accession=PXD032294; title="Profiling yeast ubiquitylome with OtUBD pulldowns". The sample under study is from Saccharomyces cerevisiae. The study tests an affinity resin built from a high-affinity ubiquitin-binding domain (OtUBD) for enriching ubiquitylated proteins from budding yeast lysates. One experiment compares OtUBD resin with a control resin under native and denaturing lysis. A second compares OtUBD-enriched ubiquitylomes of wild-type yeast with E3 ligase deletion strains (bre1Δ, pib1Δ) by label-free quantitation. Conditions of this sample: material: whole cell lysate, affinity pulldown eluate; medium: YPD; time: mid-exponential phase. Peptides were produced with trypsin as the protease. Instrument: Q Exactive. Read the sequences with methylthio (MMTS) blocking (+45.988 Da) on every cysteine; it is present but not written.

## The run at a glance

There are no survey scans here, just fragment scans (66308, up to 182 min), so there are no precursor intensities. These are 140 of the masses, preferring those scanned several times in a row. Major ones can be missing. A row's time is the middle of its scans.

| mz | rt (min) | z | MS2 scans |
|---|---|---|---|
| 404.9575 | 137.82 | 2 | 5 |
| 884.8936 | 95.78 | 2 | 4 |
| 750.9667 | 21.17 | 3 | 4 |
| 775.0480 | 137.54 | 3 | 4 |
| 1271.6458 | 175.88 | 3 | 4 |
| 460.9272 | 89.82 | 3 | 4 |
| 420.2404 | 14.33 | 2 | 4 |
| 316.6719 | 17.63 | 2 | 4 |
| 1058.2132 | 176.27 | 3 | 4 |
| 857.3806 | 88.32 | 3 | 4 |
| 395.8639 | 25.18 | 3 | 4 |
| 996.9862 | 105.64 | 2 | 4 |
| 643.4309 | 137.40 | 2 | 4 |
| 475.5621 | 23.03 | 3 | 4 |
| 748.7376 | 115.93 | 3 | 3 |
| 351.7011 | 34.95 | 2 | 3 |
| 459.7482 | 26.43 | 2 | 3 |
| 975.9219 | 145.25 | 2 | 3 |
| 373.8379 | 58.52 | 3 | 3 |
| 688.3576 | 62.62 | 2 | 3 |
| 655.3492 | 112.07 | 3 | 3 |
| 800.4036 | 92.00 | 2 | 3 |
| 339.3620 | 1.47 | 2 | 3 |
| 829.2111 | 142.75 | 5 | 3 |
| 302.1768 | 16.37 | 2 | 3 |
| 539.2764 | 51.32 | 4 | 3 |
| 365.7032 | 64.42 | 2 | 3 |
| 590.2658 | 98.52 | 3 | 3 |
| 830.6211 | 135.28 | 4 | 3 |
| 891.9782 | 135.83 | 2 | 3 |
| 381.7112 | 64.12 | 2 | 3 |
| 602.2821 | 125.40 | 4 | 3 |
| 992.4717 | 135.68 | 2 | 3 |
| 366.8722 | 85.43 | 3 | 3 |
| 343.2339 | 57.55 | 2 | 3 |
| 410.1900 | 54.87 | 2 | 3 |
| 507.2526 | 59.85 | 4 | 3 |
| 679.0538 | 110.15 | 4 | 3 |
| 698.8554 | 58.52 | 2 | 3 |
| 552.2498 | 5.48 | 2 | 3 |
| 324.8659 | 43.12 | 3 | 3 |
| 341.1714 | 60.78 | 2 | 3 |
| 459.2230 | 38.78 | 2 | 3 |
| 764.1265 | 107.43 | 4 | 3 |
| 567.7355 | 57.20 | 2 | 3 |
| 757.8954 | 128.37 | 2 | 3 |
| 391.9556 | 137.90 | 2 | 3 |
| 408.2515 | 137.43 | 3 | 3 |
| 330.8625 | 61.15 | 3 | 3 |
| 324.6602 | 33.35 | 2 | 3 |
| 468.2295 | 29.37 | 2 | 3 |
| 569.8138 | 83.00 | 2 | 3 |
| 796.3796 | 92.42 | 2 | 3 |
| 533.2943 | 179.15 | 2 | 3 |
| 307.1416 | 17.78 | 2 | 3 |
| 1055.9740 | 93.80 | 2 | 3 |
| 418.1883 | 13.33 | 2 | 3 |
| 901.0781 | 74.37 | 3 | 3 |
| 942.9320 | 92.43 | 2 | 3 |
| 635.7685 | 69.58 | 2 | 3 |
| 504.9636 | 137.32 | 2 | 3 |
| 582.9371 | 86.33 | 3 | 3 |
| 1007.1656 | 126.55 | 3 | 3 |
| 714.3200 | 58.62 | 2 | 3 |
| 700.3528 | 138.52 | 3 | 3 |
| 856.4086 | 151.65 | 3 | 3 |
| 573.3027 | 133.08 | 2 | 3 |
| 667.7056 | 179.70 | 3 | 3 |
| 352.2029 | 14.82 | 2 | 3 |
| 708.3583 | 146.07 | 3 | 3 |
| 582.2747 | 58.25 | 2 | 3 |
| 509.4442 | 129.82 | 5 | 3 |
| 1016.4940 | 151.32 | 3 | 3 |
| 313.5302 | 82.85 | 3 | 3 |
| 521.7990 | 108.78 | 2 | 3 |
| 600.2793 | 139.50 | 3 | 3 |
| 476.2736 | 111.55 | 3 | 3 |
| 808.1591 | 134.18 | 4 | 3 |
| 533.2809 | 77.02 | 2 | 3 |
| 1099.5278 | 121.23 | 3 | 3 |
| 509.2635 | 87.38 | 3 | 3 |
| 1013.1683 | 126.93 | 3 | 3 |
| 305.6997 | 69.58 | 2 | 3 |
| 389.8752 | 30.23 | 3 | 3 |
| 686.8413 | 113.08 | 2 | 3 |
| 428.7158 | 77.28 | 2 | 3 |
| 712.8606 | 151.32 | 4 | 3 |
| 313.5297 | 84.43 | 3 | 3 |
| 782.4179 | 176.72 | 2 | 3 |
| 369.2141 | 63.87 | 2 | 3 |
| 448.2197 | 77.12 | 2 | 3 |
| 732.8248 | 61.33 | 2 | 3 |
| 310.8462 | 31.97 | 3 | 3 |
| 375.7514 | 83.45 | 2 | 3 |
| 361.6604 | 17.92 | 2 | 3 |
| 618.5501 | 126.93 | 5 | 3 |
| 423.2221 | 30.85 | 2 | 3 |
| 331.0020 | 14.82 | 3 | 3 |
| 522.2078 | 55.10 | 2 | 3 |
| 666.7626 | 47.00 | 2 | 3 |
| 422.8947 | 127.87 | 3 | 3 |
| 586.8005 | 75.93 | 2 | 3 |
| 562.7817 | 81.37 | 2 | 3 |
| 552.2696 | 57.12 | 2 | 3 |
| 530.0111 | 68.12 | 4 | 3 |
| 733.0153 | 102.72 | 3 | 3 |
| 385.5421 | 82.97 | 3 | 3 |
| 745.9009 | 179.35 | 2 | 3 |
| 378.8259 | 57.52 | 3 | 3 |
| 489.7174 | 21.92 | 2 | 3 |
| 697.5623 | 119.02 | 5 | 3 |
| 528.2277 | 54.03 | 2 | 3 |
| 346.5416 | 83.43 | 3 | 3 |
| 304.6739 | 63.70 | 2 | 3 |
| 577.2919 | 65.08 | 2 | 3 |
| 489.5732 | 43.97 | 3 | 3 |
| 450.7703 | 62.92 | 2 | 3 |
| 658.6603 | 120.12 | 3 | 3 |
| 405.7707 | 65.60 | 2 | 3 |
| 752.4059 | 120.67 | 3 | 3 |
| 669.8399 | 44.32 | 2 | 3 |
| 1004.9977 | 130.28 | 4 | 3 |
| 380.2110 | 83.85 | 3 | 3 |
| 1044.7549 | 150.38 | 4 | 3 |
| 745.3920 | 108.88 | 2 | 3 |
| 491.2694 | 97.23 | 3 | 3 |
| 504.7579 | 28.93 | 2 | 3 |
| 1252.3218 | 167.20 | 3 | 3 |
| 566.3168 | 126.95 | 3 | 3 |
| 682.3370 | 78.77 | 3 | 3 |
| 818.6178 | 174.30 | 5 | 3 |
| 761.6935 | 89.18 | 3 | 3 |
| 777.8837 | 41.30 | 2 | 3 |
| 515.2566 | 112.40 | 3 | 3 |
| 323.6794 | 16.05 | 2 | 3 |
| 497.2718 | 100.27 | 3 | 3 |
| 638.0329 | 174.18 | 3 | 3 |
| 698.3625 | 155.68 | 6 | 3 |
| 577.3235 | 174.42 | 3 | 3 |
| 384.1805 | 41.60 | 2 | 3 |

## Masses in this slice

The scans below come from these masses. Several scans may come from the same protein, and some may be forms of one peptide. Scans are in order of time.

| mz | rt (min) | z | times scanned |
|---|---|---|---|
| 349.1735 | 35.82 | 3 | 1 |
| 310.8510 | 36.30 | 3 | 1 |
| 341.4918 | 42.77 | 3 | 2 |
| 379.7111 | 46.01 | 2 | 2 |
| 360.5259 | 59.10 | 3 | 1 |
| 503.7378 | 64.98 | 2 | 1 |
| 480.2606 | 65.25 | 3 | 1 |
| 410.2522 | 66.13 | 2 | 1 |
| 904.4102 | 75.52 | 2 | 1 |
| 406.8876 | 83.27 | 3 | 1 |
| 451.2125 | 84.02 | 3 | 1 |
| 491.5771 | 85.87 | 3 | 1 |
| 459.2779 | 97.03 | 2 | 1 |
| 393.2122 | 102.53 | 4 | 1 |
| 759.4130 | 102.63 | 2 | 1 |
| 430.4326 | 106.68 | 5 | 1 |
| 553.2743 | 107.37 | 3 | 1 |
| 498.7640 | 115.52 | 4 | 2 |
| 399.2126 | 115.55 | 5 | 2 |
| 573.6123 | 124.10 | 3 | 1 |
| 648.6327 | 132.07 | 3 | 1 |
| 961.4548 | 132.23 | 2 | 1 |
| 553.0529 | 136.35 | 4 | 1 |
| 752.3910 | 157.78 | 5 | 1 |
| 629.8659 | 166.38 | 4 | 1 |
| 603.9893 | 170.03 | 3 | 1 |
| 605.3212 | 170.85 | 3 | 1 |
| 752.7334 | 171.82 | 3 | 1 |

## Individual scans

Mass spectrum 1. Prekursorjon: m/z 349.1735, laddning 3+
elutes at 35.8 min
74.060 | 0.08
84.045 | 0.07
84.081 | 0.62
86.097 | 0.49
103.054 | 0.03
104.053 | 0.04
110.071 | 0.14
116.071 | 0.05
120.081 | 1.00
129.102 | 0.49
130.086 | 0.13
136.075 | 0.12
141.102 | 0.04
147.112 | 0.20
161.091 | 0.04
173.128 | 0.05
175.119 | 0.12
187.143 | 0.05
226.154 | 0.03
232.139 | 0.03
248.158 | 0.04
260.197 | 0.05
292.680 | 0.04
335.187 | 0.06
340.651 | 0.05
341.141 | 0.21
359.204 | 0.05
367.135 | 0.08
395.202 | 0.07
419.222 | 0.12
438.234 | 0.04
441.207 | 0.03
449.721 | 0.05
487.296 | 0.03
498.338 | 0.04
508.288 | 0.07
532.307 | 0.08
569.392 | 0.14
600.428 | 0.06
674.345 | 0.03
Candidate: FDNHIGNTK
Probability: 99%
What each peak is:
74.060,y1++
84.081,Imm-K-NH3
86.097,Imm-L/I
110.071,Imm-H
116.071,y2-NH3++
120.081,Imm-F
129.102,y1-H2O+
130.086,y1-NH3+
147.112,y1+
248.158,y2+
335.187,y6++
367.135,int(DNH)
419.222,y4+
449.721,y8++
532.307,y5+

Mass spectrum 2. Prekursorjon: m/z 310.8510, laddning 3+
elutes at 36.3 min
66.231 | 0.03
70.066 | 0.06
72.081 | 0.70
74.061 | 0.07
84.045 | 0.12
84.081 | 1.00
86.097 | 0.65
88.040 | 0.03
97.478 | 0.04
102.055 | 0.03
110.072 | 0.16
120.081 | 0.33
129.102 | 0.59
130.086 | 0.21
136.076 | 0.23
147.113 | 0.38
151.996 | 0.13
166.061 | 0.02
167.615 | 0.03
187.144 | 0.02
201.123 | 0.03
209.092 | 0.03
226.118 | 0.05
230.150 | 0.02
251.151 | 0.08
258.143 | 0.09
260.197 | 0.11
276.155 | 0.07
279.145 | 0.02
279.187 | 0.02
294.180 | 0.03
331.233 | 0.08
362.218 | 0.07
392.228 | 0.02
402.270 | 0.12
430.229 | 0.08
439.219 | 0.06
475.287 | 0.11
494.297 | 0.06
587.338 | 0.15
Candidate: KIHLYEK
Probability: 35%
What each peak is:
74.061,y1++
84.045,Imm-E-H2O
84.081,Imm-K-NH3
86.097,Imm-L/I
102.055,Imm-E
110.072,Imm-H
129.102,y1-H2O+
130.086,y1-NH3+
136.076,Imm-Y
147.113,y1+
258.143,y2-H2O+
276.155,y2+
362.218,b3-NH3+
439.219,y3+

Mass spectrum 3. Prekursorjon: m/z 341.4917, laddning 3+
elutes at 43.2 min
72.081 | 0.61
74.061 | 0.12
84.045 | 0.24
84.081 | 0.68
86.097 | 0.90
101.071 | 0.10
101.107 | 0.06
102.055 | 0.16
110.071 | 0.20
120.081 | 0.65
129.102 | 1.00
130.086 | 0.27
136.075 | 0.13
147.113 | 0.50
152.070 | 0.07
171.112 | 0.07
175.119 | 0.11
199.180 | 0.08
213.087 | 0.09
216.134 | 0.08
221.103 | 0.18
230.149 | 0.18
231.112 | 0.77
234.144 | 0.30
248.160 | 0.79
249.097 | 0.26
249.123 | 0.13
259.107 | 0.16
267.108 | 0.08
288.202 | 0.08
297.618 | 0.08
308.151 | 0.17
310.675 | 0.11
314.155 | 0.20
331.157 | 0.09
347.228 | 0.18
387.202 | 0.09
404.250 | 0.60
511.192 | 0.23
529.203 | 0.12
Candidate: EHFDM(ox)LSK
Probability: 99%
What each peak is:
74.061,y1++
84.045,Imm-E-H2O
84.081,Imm-K-NH3
86.097,Imm-L/I
101.107,Imm-K
102.055,a1+
110.071,Imm-H
120.081,Imm-F
129.102,y1-H2O+
130.086,y1-NH3+
147.113,y1+
216.134,y2-H2O+
234.144,y2+
249.097,b2-H2O+
267.108,b2+
347.228,y3+
511.192,b4-H2O+
529.203,b4+

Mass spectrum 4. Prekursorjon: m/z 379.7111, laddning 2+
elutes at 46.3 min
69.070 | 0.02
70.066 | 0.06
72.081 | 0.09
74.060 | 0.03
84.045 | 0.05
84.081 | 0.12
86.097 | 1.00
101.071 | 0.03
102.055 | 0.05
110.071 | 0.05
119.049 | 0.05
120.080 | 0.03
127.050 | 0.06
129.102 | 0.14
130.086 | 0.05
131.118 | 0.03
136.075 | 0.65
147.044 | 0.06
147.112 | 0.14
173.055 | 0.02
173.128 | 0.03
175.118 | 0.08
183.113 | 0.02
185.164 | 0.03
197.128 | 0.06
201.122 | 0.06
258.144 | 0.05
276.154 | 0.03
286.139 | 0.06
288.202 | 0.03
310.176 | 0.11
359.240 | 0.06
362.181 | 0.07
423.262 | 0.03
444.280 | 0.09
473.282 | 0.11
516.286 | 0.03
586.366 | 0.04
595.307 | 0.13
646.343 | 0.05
Candidate: GDLNAIR
Probability: 98%
What each peak is:
86.097,Imm-L/I
173.055,b2+
175.118,y1+
258.144,a3+
286.139,b3+
288.202,y2+
359.240,y3+
473.282,y4+
586.366,y5+

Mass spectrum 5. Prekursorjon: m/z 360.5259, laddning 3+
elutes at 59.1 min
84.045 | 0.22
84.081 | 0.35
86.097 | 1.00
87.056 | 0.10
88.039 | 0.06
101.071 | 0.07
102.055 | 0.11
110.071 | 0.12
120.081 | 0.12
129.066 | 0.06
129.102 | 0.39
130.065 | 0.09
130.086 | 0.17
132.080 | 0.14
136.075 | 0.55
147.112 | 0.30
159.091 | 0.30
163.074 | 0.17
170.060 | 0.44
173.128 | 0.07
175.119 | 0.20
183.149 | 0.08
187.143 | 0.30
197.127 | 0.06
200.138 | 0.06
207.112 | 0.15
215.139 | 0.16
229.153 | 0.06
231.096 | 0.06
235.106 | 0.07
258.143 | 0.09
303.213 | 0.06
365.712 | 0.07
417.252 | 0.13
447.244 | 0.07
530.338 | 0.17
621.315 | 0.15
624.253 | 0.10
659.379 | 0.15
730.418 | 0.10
Candidate: WYAELNKR
Probability: 99%
What each peak is:
84.045,Imm-E-H2O
84.081,Imm-K-NH3
86.097,Imm-L/I
87.056,Imm-N
102.055,Imm-E
136.075,Imm-Y
159.091,Imm-W
175.119,y1+
303.213,y2+
365.712,y6++
417.252,y3+
447.244,y7++
530.338,y4+
659.379,y5+
730.418,y6+

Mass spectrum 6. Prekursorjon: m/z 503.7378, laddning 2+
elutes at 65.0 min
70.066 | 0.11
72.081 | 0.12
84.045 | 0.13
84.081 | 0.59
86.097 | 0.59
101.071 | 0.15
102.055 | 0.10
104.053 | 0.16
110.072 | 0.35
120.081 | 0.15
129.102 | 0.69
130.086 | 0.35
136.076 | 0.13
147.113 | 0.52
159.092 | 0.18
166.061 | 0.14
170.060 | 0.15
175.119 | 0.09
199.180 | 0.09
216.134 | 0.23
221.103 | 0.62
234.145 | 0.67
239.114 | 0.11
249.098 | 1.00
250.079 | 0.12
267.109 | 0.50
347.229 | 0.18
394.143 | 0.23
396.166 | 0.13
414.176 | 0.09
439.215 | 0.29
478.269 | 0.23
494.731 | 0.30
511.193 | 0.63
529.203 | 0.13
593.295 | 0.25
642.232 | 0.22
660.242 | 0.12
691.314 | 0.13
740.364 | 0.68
Against scan 3, the neutral mass is about 15.99 Da lighter. The peaks in common include that scan's b2+, b4+, y1+, y2+ and y3+.
Candidate: EHFDMLSK
Probability: 99%
What each peak is:
84.045,Imm-E-H2O
84.081,Imm-K-NH3
86.097,Imm-L/I
102.055,a1+
104.053,Imm-M
110.072,Imm-H
120.081,Imm-F
129.102,y1-H2O+
130.086,y1-NH3+
147.113,y1+
216.134,y2-H2O+
234.145,y2+
239.114,a2+
249.098,b2-H2O+
267.109,b2+
347.229,y3+
394.143,int(FDM)
396.166,b3-H2O+
414.176,b3+
439.215,y7++
478.269,y4+
494.731,prec-H2O++
511.193,b4-H2O+
529.203,b4+
593.295,y5+
642.232,b5-H2O+
660.242,b5+
740.364,y6+

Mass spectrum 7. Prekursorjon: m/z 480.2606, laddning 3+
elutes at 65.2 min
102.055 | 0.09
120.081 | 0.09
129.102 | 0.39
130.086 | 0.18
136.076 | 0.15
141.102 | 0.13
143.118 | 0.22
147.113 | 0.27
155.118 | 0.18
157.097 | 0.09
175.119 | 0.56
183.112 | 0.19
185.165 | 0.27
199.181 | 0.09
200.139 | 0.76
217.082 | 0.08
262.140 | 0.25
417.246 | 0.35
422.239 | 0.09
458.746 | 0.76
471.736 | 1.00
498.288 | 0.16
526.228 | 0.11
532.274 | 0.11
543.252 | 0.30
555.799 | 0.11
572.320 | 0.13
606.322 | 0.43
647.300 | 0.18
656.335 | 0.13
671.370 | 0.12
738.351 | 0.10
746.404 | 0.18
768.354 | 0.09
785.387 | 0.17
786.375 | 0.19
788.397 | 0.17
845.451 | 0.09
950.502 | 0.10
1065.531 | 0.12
Candidate: NITDLHRDVIDK
Probability: 90%
What each peak is:
129.102,y1-H2O+
130.086,y1-NH3+
147.113,y1+
200.139,a2+
262.140,y2+
498.288,y8++
555.799,y9++
606.322,y10++

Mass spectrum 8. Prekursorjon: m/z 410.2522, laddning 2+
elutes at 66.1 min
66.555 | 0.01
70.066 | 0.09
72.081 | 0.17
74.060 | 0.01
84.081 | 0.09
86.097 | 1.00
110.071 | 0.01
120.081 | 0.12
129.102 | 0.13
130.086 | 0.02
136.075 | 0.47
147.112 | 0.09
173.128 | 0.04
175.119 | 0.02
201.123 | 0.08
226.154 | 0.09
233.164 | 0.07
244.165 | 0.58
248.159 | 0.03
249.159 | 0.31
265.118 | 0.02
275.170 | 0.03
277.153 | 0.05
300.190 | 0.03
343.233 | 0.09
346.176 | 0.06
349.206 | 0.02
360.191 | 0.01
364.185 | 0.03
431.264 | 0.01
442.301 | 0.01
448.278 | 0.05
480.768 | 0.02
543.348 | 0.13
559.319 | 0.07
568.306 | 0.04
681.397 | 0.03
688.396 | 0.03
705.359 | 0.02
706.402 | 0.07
Candidate: LYTVVPK
Probability: 99%
What each peak is:
70.066,Imm-P
72.081,Imm-V
74.060,Imm-T
84.081,Imm-K-NH3
86.097,Imm-L/I
129.102,y1-H2O+
130.086,y1-NH3+
136.075,Imm-Y
147.112,y1+
173.128,int(TV-CO)
201.123,int(TV)
226.154,y2-H2O+
244.165,y2+
249.159,a2+
265.118,int(YT)
277.153,b2+
300.190,int(TVV)
343.233,y3+
346.176,int(YTV-H2O)
360.191,b3-H2O+
364.185,int(YTV)
442.301,y4+
543.348,y5+
688.396,y6-H2O+

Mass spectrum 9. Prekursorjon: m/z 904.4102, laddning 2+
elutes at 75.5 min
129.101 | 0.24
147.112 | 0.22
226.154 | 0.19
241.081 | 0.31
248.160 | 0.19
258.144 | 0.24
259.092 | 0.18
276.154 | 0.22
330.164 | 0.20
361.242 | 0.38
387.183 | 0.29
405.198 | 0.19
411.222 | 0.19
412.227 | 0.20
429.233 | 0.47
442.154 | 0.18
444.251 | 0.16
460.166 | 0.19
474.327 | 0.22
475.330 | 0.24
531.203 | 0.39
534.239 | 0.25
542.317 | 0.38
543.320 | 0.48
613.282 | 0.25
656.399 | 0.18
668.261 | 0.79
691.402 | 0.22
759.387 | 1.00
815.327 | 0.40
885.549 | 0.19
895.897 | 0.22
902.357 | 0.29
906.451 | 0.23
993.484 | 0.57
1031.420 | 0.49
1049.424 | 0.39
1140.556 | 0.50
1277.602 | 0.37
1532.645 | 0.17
Candidate: (ac)-SESNAHFSFPKEEEK
Probability: 99%
What each peak is:
129.101,y1-H2O+
147.112,y1+
226.154,int(PK)
241.081,b2-H2O+
258.144,y2-H2O+
259.092,b2+
276.154,y2+
387.183,y3-H2O+
405.198,y3+
442.154,b4-H2O+
460.166,b4+
531.203,b5+
534.239,y4+
613.282,int(PKEEE)
668.261,b6+
759.387,y6+
815.327,b7+
895.897,prec-NH3++
902.357,b8+
906.451,y7+
993.484,y8+
1031.420,b9-H2O+
1049.424,b9+
1140.556,y9+
1277.602,y10+
1532.645,b13+

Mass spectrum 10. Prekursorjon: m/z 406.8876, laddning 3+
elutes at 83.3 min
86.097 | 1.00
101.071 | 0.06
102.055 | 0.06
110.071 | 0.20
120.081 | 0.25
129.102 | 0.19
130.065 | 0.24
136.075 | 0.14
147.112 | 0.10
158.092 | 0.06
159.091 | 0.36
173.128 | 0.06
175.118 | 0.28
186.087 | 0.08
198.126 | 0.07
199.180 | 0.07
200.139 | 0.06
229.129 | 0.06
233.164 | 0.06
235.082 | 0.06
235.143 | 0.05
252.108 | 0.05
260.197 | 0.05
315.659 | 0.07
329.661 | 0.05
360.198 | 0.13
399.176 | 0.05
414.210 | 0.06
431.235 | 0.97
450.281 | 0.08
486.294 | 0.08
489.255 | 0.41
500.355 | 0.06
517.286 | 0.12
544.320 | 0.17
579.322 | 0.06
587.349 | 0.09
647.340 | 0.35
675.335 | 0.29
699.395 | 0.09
Candidate: RFANWIANAR
Probability: 99%
What each peak is:
86.097,Imm-L/I
120.081,Imm-F
158.092,y1-NH3+
159.091,Imm-W
175.118,y1+
186.087,int(AN)
229.129,y2-NH3+
329.661,b5-NH3++
360.198,y3+
414.210,y4-NH3+
431.235,y4+
489.255,b4+
544.320,y5+
647.340,a5+
675.335,b5+

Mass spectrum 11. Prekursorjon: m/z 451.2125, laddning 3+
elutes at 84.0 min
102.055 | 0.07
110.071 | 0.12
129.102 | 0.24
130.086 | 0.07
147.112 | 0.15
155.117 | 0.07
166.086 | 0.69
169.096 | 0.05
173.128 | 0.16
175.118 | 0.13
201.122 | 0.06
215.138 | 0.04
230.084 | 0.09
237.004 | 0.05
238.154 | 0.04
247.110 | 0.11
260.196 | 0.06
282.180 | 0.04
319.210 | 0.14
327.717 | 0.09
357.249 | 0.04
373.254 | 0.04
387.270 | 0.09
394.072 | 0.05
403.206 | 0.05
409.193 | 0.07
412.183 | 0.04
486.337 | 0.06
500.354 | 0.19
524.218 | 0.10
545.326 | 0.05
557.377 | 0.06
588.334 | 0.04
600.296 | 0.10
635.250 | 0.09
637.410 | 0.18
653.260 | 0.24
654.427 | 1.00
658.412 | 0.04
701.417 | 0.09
Candidate: LKGEN(deam)GVEDCLK
Probability: 85%
What each peak is:
102.055,Imm-E
129.102,y1-H2O+
130.086,y1-NH3+
147.112,y1+
260.196,y2+
282.180,b3-NH3+
409.193,y3+
524.218,y4+
600.296,b6+
635.250,y5-H2O+
653.260,y5+

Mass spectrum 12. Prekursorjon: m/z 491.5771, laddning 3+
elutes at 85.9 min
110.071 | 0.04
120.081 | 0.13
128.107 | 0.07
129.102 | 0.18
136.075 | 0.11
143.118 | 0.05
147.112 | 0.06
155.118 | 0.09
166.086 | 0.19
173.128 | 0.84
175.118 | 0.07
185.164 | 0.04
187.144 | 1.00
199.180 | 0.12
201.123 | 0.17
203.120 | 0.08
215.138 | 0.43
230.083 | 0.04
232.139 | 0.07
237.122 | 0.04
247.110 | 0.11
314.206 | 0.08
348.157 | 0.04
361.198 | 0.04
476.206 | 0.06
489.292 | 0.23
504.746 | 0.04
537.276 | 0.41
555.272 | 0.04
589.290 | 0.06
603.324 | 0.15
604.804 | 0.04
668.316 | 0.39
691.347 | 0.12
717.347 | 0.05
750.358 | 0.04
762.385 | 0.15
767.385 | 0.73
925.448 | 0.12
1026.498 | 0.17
Candidate: SIVM(ox)TYASDWRK
Probability: 99%
What each peak is:
129.102,y1-H2O+
136.075,Imm-Y
147.112,y1+
173.128,a2+
201.123,b2+
348.157,int(VM(ox)T)
489.292,y3+
504.746,y8-H2O++
691.347,y5+
762.385,y6+
925.448,y7+
1026.498,y8+

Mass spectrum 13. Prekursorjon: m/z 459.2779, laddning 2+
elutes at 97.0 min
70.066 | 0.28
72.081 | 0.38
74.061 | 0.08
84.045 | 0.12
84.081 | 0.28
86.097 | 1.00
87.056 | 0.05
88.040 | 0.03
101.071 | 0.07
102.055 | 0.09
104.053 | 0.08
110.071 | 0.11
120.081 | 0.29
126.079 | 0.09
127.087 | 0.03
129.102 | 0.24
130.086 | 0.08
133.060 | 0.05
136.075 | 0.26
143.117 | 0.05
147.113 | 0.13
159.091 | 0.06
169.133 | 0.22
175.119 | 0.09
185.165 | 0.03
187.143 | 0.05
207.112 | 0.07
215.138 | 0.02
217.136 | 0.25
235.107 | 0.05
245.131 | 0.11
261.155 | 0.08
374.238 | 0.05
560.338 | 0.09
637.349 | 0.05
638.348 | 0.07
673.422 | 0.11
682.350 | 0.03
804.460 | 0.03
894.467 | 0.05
Candidate: IMISVLNK
Probability: 99%
What each peak is:
72.081,Imm-V
84.081,Imm-K-NH3
86.097,Imm-L/I
87.056,Imm-N
104.053,Imm-M
129.102,y1-H2O+
130.086,y1-NH3+
147.113,y1+
217.136,a2+
245.131,b2+
261.155,y2+
374.238,y3+
560.338,y5+
673.422,y6+
804.460,y7+

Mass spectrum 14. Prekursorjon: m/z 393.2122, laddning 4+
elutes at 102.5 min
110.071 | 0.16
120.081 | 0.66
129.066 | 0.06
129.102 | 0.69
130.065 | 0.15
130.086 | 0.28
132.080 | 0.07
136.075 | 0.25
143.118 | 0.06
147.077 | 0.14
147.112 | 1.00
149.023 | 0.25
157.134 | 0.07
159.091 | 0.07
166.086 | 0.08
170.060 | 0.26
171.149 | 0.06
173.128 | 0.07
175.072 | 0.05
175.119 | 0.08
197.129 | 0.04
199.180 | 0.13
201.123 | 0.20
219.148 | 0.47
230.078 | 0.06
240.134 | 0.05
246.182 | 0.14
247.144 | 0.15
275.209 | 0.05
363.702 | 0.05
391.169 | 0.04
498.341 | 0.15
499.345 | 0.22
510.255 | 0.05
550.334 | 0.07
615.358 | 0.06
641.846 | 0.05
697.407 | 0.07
Candidate: ISSNDLDKFFQKK
Probability: 99%
What each peak is:
120.081,Imm-F
129.102,y1-H2O+
130.086,y1-NH3+
147.112,y1+
173.128,a2+
201.123,b2+
275.209,y2+
550.334,y4+
641.846,y10++
697.407,y5+

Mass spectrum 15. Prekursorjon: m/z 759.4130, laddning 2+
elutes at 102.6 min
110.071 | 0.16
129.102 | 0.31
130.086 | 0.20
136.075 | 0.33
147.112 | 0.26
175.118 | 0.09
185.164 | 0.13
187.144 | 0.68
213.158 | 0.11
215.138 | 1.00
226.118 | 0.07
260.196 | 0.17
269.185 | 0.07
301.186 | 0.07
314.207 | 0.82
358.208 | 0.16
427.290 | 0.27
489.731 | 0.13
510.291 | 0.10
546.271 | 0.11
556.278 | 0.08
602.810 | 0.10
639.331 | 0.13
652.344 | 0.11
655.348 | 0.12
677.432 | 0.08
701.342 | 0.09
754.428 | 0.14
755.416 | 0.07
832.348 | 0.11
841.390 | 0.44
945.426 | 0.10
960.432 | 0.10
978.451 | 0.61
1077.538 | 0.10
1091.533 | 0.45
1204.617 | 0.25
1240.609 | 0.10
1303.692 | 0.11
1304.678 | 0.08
Candidate: TLVILHSDESYLK
Probability: 99%
What each peak is:
110.071,Imm-H
129.102,y1-H2O+
130.086,y1-NH3+
136.075,Imm-Y
147.112,y1+
185.164,int(LV-CO)
187.144,a2+
213.158,int(LV)
215.138,b2+
260.196,y2+
314.207,b3+
427.290,b4+
489.731,y8++
510.291,y4+
546.271,y9++
602.810,y10++
639.331,y5+
652.344,y11++
677.432,b6+
841.390,y7+
960.432,y8-H2O+
978.451,y8+
1091.533,y9+
1204.617,y10+
1240.609,b11-H2O+
1303.692,y11+

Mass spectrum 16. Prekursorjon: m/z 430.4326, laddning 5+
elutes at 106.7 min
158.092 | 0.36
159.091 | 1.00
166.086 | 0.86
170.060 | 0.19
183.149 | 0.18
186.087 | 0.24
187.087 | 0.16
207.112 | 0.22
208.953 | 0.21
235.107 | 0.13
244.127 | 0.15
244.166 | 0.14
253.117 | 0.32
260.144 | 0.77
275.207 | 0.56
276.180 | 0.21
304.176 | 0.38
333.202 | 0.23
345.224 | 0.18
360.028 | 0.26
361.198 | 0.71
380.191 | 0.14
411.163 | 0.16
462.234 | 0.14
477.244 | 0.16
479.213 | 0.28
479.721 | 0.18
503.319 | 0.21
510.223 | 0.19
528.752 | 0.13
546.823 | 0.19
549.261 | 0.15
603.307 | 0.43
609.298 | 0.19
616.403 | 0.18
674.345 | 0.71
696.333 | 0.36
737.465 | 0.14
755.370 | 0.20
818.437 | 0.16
Candidate: RFGWDTHGVPIEHIIDKK
Probability: 90%
What each peak is:
159.091,Imm-W
275.207,y2+
276.180,a2+
304.176,b2+
333.202,a3+
361.198,b3+
380.191,int(IEH)
411.163,int(DTHG)
477.244,int(PIEH)
503.319,y4+
528.752,b9++
546.823,y9++
616.403,y5+

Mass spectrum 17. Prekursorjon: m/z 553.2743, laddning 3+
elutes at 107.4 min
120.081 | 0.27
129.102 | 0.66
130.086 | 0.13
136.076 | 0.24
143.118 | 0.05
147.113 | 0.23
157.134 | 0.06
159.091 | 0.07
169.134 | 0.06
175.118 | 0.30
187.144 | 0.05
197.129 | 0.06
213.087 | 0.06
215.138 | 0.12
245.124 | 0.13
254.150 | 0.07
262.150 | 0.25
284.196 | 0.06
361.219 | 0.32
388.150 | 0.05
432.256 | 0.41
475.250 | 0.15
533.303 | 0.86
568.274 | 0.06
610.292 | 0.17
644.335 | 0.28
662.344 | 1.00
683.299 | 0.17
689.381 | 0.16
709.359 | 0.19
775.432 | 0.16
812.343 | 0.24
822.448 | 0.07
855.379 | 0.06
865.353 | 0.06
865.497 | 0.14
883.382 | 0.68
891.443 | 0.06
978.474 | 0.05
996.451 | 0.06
Candidate: KEYFDEAIETAVSR
Probability: 99%
What each peak is:
120.081,Imm-F
136.076,Imm-Y
175.118,y1+
245.124,y2-NH3+
262.150,y2+
361.219,y3+
432.256,y4+
533.303,y5+
568.274,b4+
610.292,y11-H2O++
644.335,y6-H2O+
662.344,y6+
683.299,b5+
775.432,y7+
812.343,b6+
883.382,b7+
996.451,b8+

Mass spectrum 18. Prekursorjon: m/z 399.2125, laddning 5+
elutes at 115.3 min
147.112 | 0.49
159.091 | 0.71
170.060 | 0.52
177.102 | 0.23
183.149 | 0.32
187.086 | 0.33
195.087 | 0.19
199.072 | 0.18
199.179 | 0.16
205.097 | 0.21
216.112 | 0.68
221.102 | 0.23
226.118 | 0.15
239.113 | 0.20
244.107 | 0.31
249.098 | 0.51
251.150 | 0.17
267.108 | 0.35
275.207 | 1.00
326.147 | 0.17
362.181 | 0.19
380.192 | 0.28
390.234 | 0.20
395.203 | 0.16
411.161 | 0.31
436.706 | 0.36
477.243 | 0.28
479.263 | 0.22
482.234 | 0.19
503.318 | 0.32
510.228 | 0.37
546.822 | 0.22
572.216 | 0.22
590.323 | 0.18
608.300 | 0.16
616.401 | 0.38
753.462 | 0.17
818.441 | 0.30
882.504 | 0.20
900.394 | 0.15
Relative to scan 16, this peptide measures about 156.10 Da lighter. Shared peaks include scan 16's y2+, y4+, y5+ and y9++. Shifted by that mass: that scan's b3+ to 205.097 (b2+ here).
Candidate: FGWDTHGVPIEHIIDKK
Probability: 99%
What each peak is:
147.112,y1+
159.091,Imm-W
177.102,a2+
187.086,b2-H2O+
205.097,b2+
275.207,y2+
362.181,int(IEH-H2O)
380.192,int(IEH)
390.234,y3+
395.203,int(THGV)
411.161,int(DTHG)
477.243,int(PIEH)
479.263,int(HIID)
503.318,y4+
546.822,y9++
616.401,y5+
753.462,y6+
882.504,y7+
900.394,b8+

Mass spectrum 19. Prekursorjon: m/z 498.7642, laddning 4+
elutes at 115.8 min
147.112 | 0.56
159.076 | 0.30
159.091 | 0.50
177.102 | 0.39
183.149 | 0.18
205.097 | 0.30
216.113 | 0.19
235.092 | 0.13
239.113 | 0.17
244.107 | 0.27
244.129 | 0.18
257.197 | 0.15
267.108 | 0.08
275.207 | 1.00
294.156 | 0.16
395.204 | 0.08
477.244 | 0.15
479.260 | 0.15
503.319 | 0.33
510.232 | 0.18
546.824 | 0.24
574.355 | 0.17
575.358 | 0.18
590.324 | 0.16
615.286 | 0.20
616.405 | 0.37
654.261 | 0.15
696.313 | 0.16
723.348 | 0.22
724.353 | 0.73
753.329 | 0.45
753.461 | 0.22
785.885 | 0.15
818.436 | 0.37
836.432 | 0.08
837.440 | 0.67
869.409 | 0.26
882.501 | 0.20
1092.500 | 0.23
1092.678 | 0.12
The same neutral mass as scan 18, in a different charge state. Recurring here: that scan's b2+, y1+, y2+, y4+, y5+, y6+, y7+ and y9++.
Candidate: FGWDTHGVPIEHIIDKK
Probability: 99%
What each peak is:
147.112,y1+
159.091,Imm-W
177.102,a2+
205.097,b2+
257.197,y2-H2O+
275.207,y2+
294.156,int(HGV)
395.204,int(THGV)
477.244,int(PIEH)
479.260,int(HIID)
503.319,y4+
546.824,y9++
616.405,y5+
753.461,y6+
882.501,y7+

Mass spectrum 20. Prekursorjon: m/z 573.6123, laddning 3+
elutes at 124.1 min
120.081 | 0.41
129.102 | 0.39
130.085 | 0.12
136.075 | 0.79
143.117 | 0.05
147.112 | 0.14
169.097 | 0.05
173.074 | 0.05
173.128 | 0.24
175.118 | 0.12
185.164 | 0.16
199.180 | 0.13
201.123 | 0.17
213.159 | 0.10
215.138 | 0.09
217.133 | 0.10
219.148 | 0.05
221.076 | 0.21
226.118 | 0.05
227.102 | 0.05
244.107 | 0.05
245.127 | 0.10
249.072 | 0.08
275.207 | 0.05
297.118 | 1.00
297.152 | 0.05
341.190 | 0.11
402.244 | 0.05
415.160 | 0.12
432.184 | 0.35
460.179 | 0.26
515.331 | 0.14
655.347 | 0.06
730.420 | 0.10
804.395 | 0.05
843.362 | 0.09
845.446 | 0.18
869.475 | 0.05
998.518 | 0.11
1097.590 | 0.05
Candidate: VCEPFVETIQSVHGK
Probability: 99%
What each peak is:
120.081,Imm-F
129.102,y1-H2O+
130.085,y1-NH3+
147.112,y1+
221.076,a2+
249.072,b2+
341.190,y3+
655.347,y6+
869.475,y8+
998.518,y9+
1097.590,y10+

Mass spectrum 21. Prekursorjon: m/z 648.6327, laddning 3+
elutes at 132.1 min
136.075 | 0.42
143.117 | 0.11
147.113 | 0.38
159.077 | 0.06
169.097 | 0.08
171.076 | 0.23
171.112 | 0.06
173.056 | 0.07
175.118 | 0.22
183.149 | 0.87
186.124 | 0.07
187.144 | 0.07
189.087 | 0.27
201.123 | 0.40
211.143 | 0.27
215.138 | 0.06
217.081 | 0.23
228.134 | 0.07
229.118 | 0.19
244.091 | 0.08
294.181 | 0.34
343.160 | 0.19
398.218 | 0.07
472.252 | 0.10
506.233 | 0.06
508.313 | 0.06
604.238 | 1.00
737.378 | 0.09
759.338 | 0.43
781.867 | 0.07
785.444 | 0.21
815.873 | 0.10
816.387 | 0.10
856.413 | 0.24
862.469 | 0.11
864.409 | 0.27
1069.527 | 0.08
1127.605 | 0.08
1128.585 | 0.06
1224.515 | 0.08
Candidate: TDPIGDEEQSINDTIFK with a sodium ion in place of a proton (+21.982 Da); the site is not settled
Probability: 40%
What each peak is:
147.113,y1+
189.087,a2+
217.081,b2+
294.181,y2+
343.160,int(IND)
508.313,y4+
737.378,y6+
759.338,y13++
815.873,y14++
864.409,y15++

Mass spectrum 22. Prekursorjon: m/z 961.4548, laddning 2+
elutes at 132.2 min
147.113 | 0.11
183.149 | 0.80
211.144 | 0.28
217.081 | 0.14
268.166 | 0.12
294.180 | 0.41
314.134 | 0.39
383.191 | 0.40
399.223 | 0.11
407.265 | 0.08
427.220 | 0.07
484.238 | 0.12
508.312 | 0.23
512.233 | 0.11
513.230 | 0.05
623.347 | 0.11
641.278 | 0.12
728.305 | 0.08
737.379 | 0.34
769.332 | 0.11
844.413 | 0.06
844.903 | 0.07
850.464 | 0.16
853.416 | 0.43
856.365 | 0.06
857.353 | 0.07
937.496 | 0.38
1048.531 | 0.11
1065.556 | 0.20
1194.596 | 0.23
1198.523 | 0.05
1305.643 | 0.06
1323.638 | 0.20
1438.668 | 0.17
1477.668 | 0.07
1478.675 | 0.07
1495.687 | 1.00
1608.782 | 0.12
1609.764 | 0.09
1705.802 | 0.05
Candidate: TDPIGDEEQSINDTIFK
Probability: 99%
What each peak is:
147.113,y1+
183.149,int(PI-CO)
211.144,int(PI)
217.081,b2+
268.166,int(PIG)
294.180,y2+
314.134,b3+
383.191,int(DPIG)
399.223,a4+
407.265,y3+
427.220,b4+
484.238,b5+
508.312,y4+
512.233,int(PIGDE)
641.278,int(PIGDEE)
728.305,b7+
737.379,y6+
844.413,y15-H2O++
844.903,y15-NH3++
850.464,y7+
853.416,y15++
857.353,b8+
937.496,y8+
1048.531,y9-NH3+
1065.556,y9+
1194.596,y10+
1323.638,y11+
1438.668,y12+
1477.668,y13-H2O+
1478.675,y13-H2O+ isotope
1495.687,y13+
1608.782,y14+

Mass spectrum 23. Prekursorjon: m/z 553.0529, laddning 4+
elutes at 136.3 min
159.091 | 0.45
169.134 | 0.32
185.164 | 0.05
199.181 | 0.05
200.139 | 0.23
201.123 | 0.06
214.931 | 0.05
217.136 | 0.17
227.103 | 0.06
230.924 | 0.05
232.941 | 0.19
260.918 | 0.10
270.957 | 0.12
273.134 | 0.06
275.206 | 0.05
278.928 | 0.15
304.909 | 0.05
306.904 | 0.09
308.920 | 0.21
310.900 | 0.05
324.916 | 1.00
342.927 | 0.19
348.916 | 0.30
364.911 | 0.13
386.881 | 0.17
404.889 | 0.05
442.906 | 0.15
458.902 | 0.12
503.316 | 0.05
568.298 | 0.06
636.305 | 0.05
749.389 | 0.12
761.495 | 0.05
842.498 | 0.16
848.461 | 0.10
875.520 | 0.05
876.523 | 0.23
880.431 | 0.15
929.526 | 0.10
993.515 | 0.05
Candidate: LMALAHGADLVWSPEIIDKK as its M+2 isotope
Probability: 90%
What each peak is:
159.091,Imm-W
217.136,a2+
275.206,y2+
503.316,y4+
568.298,int(PEIID)
842.498,y7+
880.431,b9+
929.526,y8+
993.515,b10+

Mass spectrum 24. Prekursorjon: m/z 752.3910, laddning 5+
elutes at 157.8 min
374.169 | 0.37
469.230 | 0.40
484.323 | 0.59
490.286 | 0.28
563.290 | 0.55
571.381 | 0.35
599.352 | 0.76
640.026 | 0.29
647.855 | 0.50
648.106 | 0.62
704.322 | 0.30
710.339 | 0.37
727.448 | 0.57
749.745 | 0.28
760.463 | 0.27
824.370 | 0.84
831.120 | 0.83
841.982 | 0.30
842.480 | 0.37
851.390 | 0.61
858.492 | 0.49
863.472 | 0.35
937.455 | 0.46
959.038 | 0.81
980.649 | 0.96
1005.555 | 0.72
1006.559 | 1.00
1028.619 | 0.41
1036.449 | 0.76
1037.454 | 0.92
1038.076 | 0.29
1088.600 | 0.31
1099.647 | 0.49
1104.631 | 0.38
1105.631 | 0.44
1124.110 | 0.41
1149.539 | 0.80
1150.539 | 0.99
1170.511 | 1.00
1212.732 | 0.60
Candidate: DKPEFSFFDGPPFATGTPHYGHILASTIKDIVPR
Probability: 90%
What each peak is:
374.169,int(PEF)
484.323,y4+
599.352,y5+
704.322,b6+
727.448,y6+
749.745,y21+++
831.120,y23+++
841.982,y15++
842.480,y15++ isotope
851.390,b7+
863.472,y24+++
959.038,y17++
1028.619,y9+
1038.076,y19++
1088.600,y20++
1099.647,y10+
1124.110,y21++
1170.511,b10+
1212.732,y11+

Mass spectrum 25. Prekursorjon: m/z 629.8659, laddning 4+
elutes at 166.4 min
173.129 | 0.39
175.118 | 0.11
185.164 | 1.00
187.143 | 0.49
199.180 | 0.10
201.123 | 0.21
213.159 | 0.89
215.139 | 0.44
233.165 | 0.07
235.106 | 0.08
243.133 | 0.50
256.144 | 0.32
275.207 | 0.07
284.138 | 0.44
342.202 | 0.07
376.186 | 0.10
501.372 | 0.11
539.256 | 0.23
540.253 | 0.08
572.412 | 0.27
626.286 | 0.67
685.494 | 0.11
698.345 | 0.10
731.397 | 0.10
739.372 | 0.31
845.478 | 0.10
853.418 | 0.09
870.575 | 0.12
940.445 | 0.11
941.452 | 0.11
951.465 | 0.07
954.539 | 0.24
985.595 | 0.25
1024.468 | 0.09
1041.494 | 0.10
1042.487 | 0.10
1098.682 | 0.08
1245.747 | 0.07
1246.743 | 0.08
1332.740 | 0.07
Candidate: VLLPWWNSFKFLDGQIALLKK
Probability: 99%
What each peak is:
185.164,a2+
213.159,b2+
275.207,y2+
376.186,int(FLD)
501.372,y4+
572.412,y5+
685.494,y6+
870.575,y8+
954.539,y16++
985.595,y9+
1098.682,y10+
1245.747,y11+
1246.743,y11+ isotope
Likely interfering peptide: LELLDFLTSNLSNYSR [z=3] - y1+ 175.118, b2+ 243.133, y4+ 539.256, y5+ 626.286, b6+ 731.397, y6+ 739.372, y7+ 853.418, y8+ 940.445, y9+ 1041.494

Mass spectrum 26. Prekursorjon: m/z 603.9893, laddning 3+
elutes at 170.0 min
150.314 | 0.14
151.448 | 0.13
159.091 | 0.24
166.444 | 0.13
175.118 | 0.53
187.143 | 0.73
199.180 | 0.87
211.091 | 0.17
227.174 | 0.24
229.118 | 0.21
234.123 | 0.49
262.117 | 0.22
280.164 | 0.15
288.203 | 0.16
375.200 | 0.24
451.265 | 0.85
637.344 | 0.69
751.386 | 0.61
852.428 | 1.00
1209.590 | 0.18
Candidate: LLNFIDELTNWYIR
Probability: 99%
What each peak is:
159.091,Imm-W
175.118,y1+
199.180,a2+
227.174,b2+
229.118,int(ID)
234.123,int(NF-CO)
262.117,int(NF)
288.203,y2+
375.200,int(LNF)
451.265,y3+
637.344,y4+
751.386,y5+
852.428,y6+
1209.590,y9+

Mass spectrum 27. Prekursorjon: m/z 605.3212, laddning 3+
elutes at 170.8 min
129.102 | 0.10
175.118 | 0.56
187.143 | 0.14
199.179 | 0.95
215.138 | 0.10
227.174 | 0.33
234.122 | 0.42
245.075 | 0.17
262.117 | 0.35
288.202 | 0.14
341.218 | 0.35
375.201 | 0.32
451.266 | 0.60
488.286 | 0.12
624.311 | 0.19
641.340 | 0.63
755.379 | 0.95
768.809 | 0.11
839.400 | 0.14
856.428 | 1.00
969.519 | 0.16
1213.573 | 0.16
Relative to scan 26, the neutral mass is about 4.00 Da heavier. The peaks in common include that scan's b2+, y1+, y2+ and y3+. Moved by the same mass: that scan's y4+ to 641.340, y5+ to 755.379, y6+ to 856.428, y9+ to 1213.573.
Candidate: LLNFIDELTNW(kyn)YIR
Probability: 90%
What each peak is:
175.118,y1+
187.143,int(LT-CO)
199.179,a2+
215.138,int(LT)
227.174,b2+
234.122,int(NF-CO)
245.075,int(DE)
262.117,int(NF)
288.202,y2+
341.218,b3+
375.201,int(LNF)
451.266,y3+
488.286,b4+
624.311,y4-NH3+
641.340,y4+
755.379,y5+
839.400,y6-NH3+
856.428,y6+
969.519,y7+
1213.573,y9+

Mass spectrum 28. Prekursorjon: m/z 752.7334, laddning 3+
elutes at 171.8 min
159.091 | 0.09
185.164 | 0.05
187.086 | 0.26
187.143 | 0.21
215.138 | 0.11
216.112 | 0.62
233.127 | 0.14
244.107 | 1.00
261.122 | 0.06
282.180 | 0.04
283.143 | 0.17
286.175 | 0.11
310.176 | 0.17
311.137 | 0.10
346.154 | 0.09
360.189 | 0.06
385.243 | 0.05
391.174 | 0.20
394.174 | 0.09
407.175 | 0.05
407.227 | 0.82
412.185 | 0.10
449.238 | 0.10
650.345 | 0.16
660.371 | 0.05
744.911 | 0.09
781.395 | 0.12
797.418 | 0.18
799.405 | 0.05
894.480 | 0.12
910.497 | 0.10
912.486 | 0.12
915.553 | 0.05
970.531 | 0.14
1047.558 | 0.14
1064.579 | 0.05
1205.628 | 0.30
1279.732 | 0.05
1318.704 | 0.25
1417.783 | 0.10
Candidate: GWFYTLAVLGTHLFGSVPYK
Probability: 99%
What each peak is:
159.091,Imm-W
187.143,int(TL-CO)
215.138,int(TL)
216.112,a2+
233.127,int(PY-CO)
244.107,b2+
261.122,int(PY)
283.143,int(FY-CO)
286.175,int(TLA)
310.176,y2+
311.137,int(FY)
360.189,int(VPY)
385.243,int(TLAV)
391.174,b3+
394.174,int(FYT-H2O)
407.227,y3+
412.185,int(FYT)
449.238,int(YTLA)
650.345,y6+
744.911,y14++
797.418,y7+
910.497,y8+
1047.558,y9+
1205.628,y11+
1318.704,y12+
1417.783,y13+

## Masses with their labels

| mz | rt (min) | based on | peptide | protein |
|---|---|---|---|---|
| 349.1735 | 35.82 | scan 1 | FDNHIGNTK | SMM1 |
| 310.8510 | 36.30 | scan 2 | KIHLYEK (only a guess) | NUP49, if the peptide is right |
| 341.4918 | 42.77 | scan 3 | EHFDM(ox)LSK | ILS1 |
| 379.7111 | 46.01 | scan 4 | GDLNAIR | ILS1 |
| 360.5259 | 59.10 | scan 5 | WYAELNKR | GDE1 |
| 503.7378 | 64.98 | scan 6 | EHFDMLSK | ILS1 |
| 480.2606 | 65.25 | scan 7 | NITDLHRDVIDK | ILS1 |
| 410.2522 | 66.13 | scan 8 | LYTVVPK | ILS1 |
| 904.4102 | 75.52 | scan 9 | (ac)-SESNAHFSFPKEEEK | ILS1 |
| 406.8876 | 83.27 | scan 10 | RFANWIANAR | ILS1 |
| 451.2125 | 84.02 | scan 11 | LKGEN(deam)GVEDCLK | ILS1 |
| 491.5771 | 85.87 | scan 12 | SIVM(ox)TYASDWRK | ILS1 |
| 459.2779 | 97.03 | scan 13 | IMISVLNK | GDE1 |
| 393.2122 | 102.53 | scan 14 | ISSNDLDKFFQKK | NUP49 |
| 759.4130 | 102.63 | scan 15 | TLVILHSDESYLK | ILS1 |
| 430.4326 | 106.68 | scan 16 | RFGWDTHGVPIEHIIDKK | ILS1 |
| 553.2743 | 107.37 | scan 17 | KEYFDEAIETAVSR | ILS1 |
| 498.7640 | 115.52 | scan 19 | FGWDTHGVPIEHIIDKK | ILS1 |
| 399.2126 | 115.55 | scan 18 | FGWDTHGVPIEHIIDKK | ILS1 |
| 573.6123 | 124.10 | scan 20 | VCEPFVETIQSVHGK | ARG5,6 |
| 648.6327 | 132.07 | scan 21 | TDPIGDEEQSINDTIFK, carrying a sodium ion in place of a proton (+21.982 Da) at an undetermined site (only a guess) | ILS1, if the peptide is right |
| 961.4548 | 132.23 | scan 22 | TDPIGDEEQSINDTIFK | ILS1 |
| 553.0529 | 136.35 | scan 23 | LMALAHGADLVWSPEIIDKK as its M+2 isotope | SMM1 |
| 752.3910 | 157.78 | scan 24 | DKPEFSFFDGPPFATGTPHYGHILASTIKDIVPR | ILS1 |
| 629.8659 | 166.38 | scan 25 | VLLPWWNSFKFLDGQIALLKK | ILS1 |
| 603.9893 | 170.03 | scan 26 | LLNFIDELTNWYIR | ILS1 |
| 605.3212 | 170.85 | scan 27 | LLNFIDELTNW(kyn)YIR | ILS1 |
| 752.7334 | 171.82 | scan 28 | GWFYTLAVLGTHLFGSVPYK | ILS1 |

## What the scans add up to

- Scans 1 and 23: 2 peptides of tRNA-dihydrouridine(20) synthase [NAD(P)+] (SMM1, P53720). These scans cover residues 23-42 and 286-294 of its 384 residues.
- Scans 3, 4, 6, 7, 8, 9, 10, 11, 12, 15, 16, 17, 18, 19, 22, 24, 25, 26, 27 and 28: 17 peptides of Isoleucine--tRNA ligase, cytoplasmic (ILS1, P09436). These scans cover residues 2-16, 36-69, 81-98, 121-132, 445-454, 496-507, 568-587, 654-674, 716-736, 742-753, 813-826, 851-863, 945-951, 1029-1036 and 1050-1066 of its 1072 residues. Scan 21 may belong here too.
- Scans 5 and 13: 2 peptides of Glycerophosphocholine phosphodiesterase GDE1 (GDE1, Q02979). These scans cover residues 183-190 and 301-308 of its 1223 residues.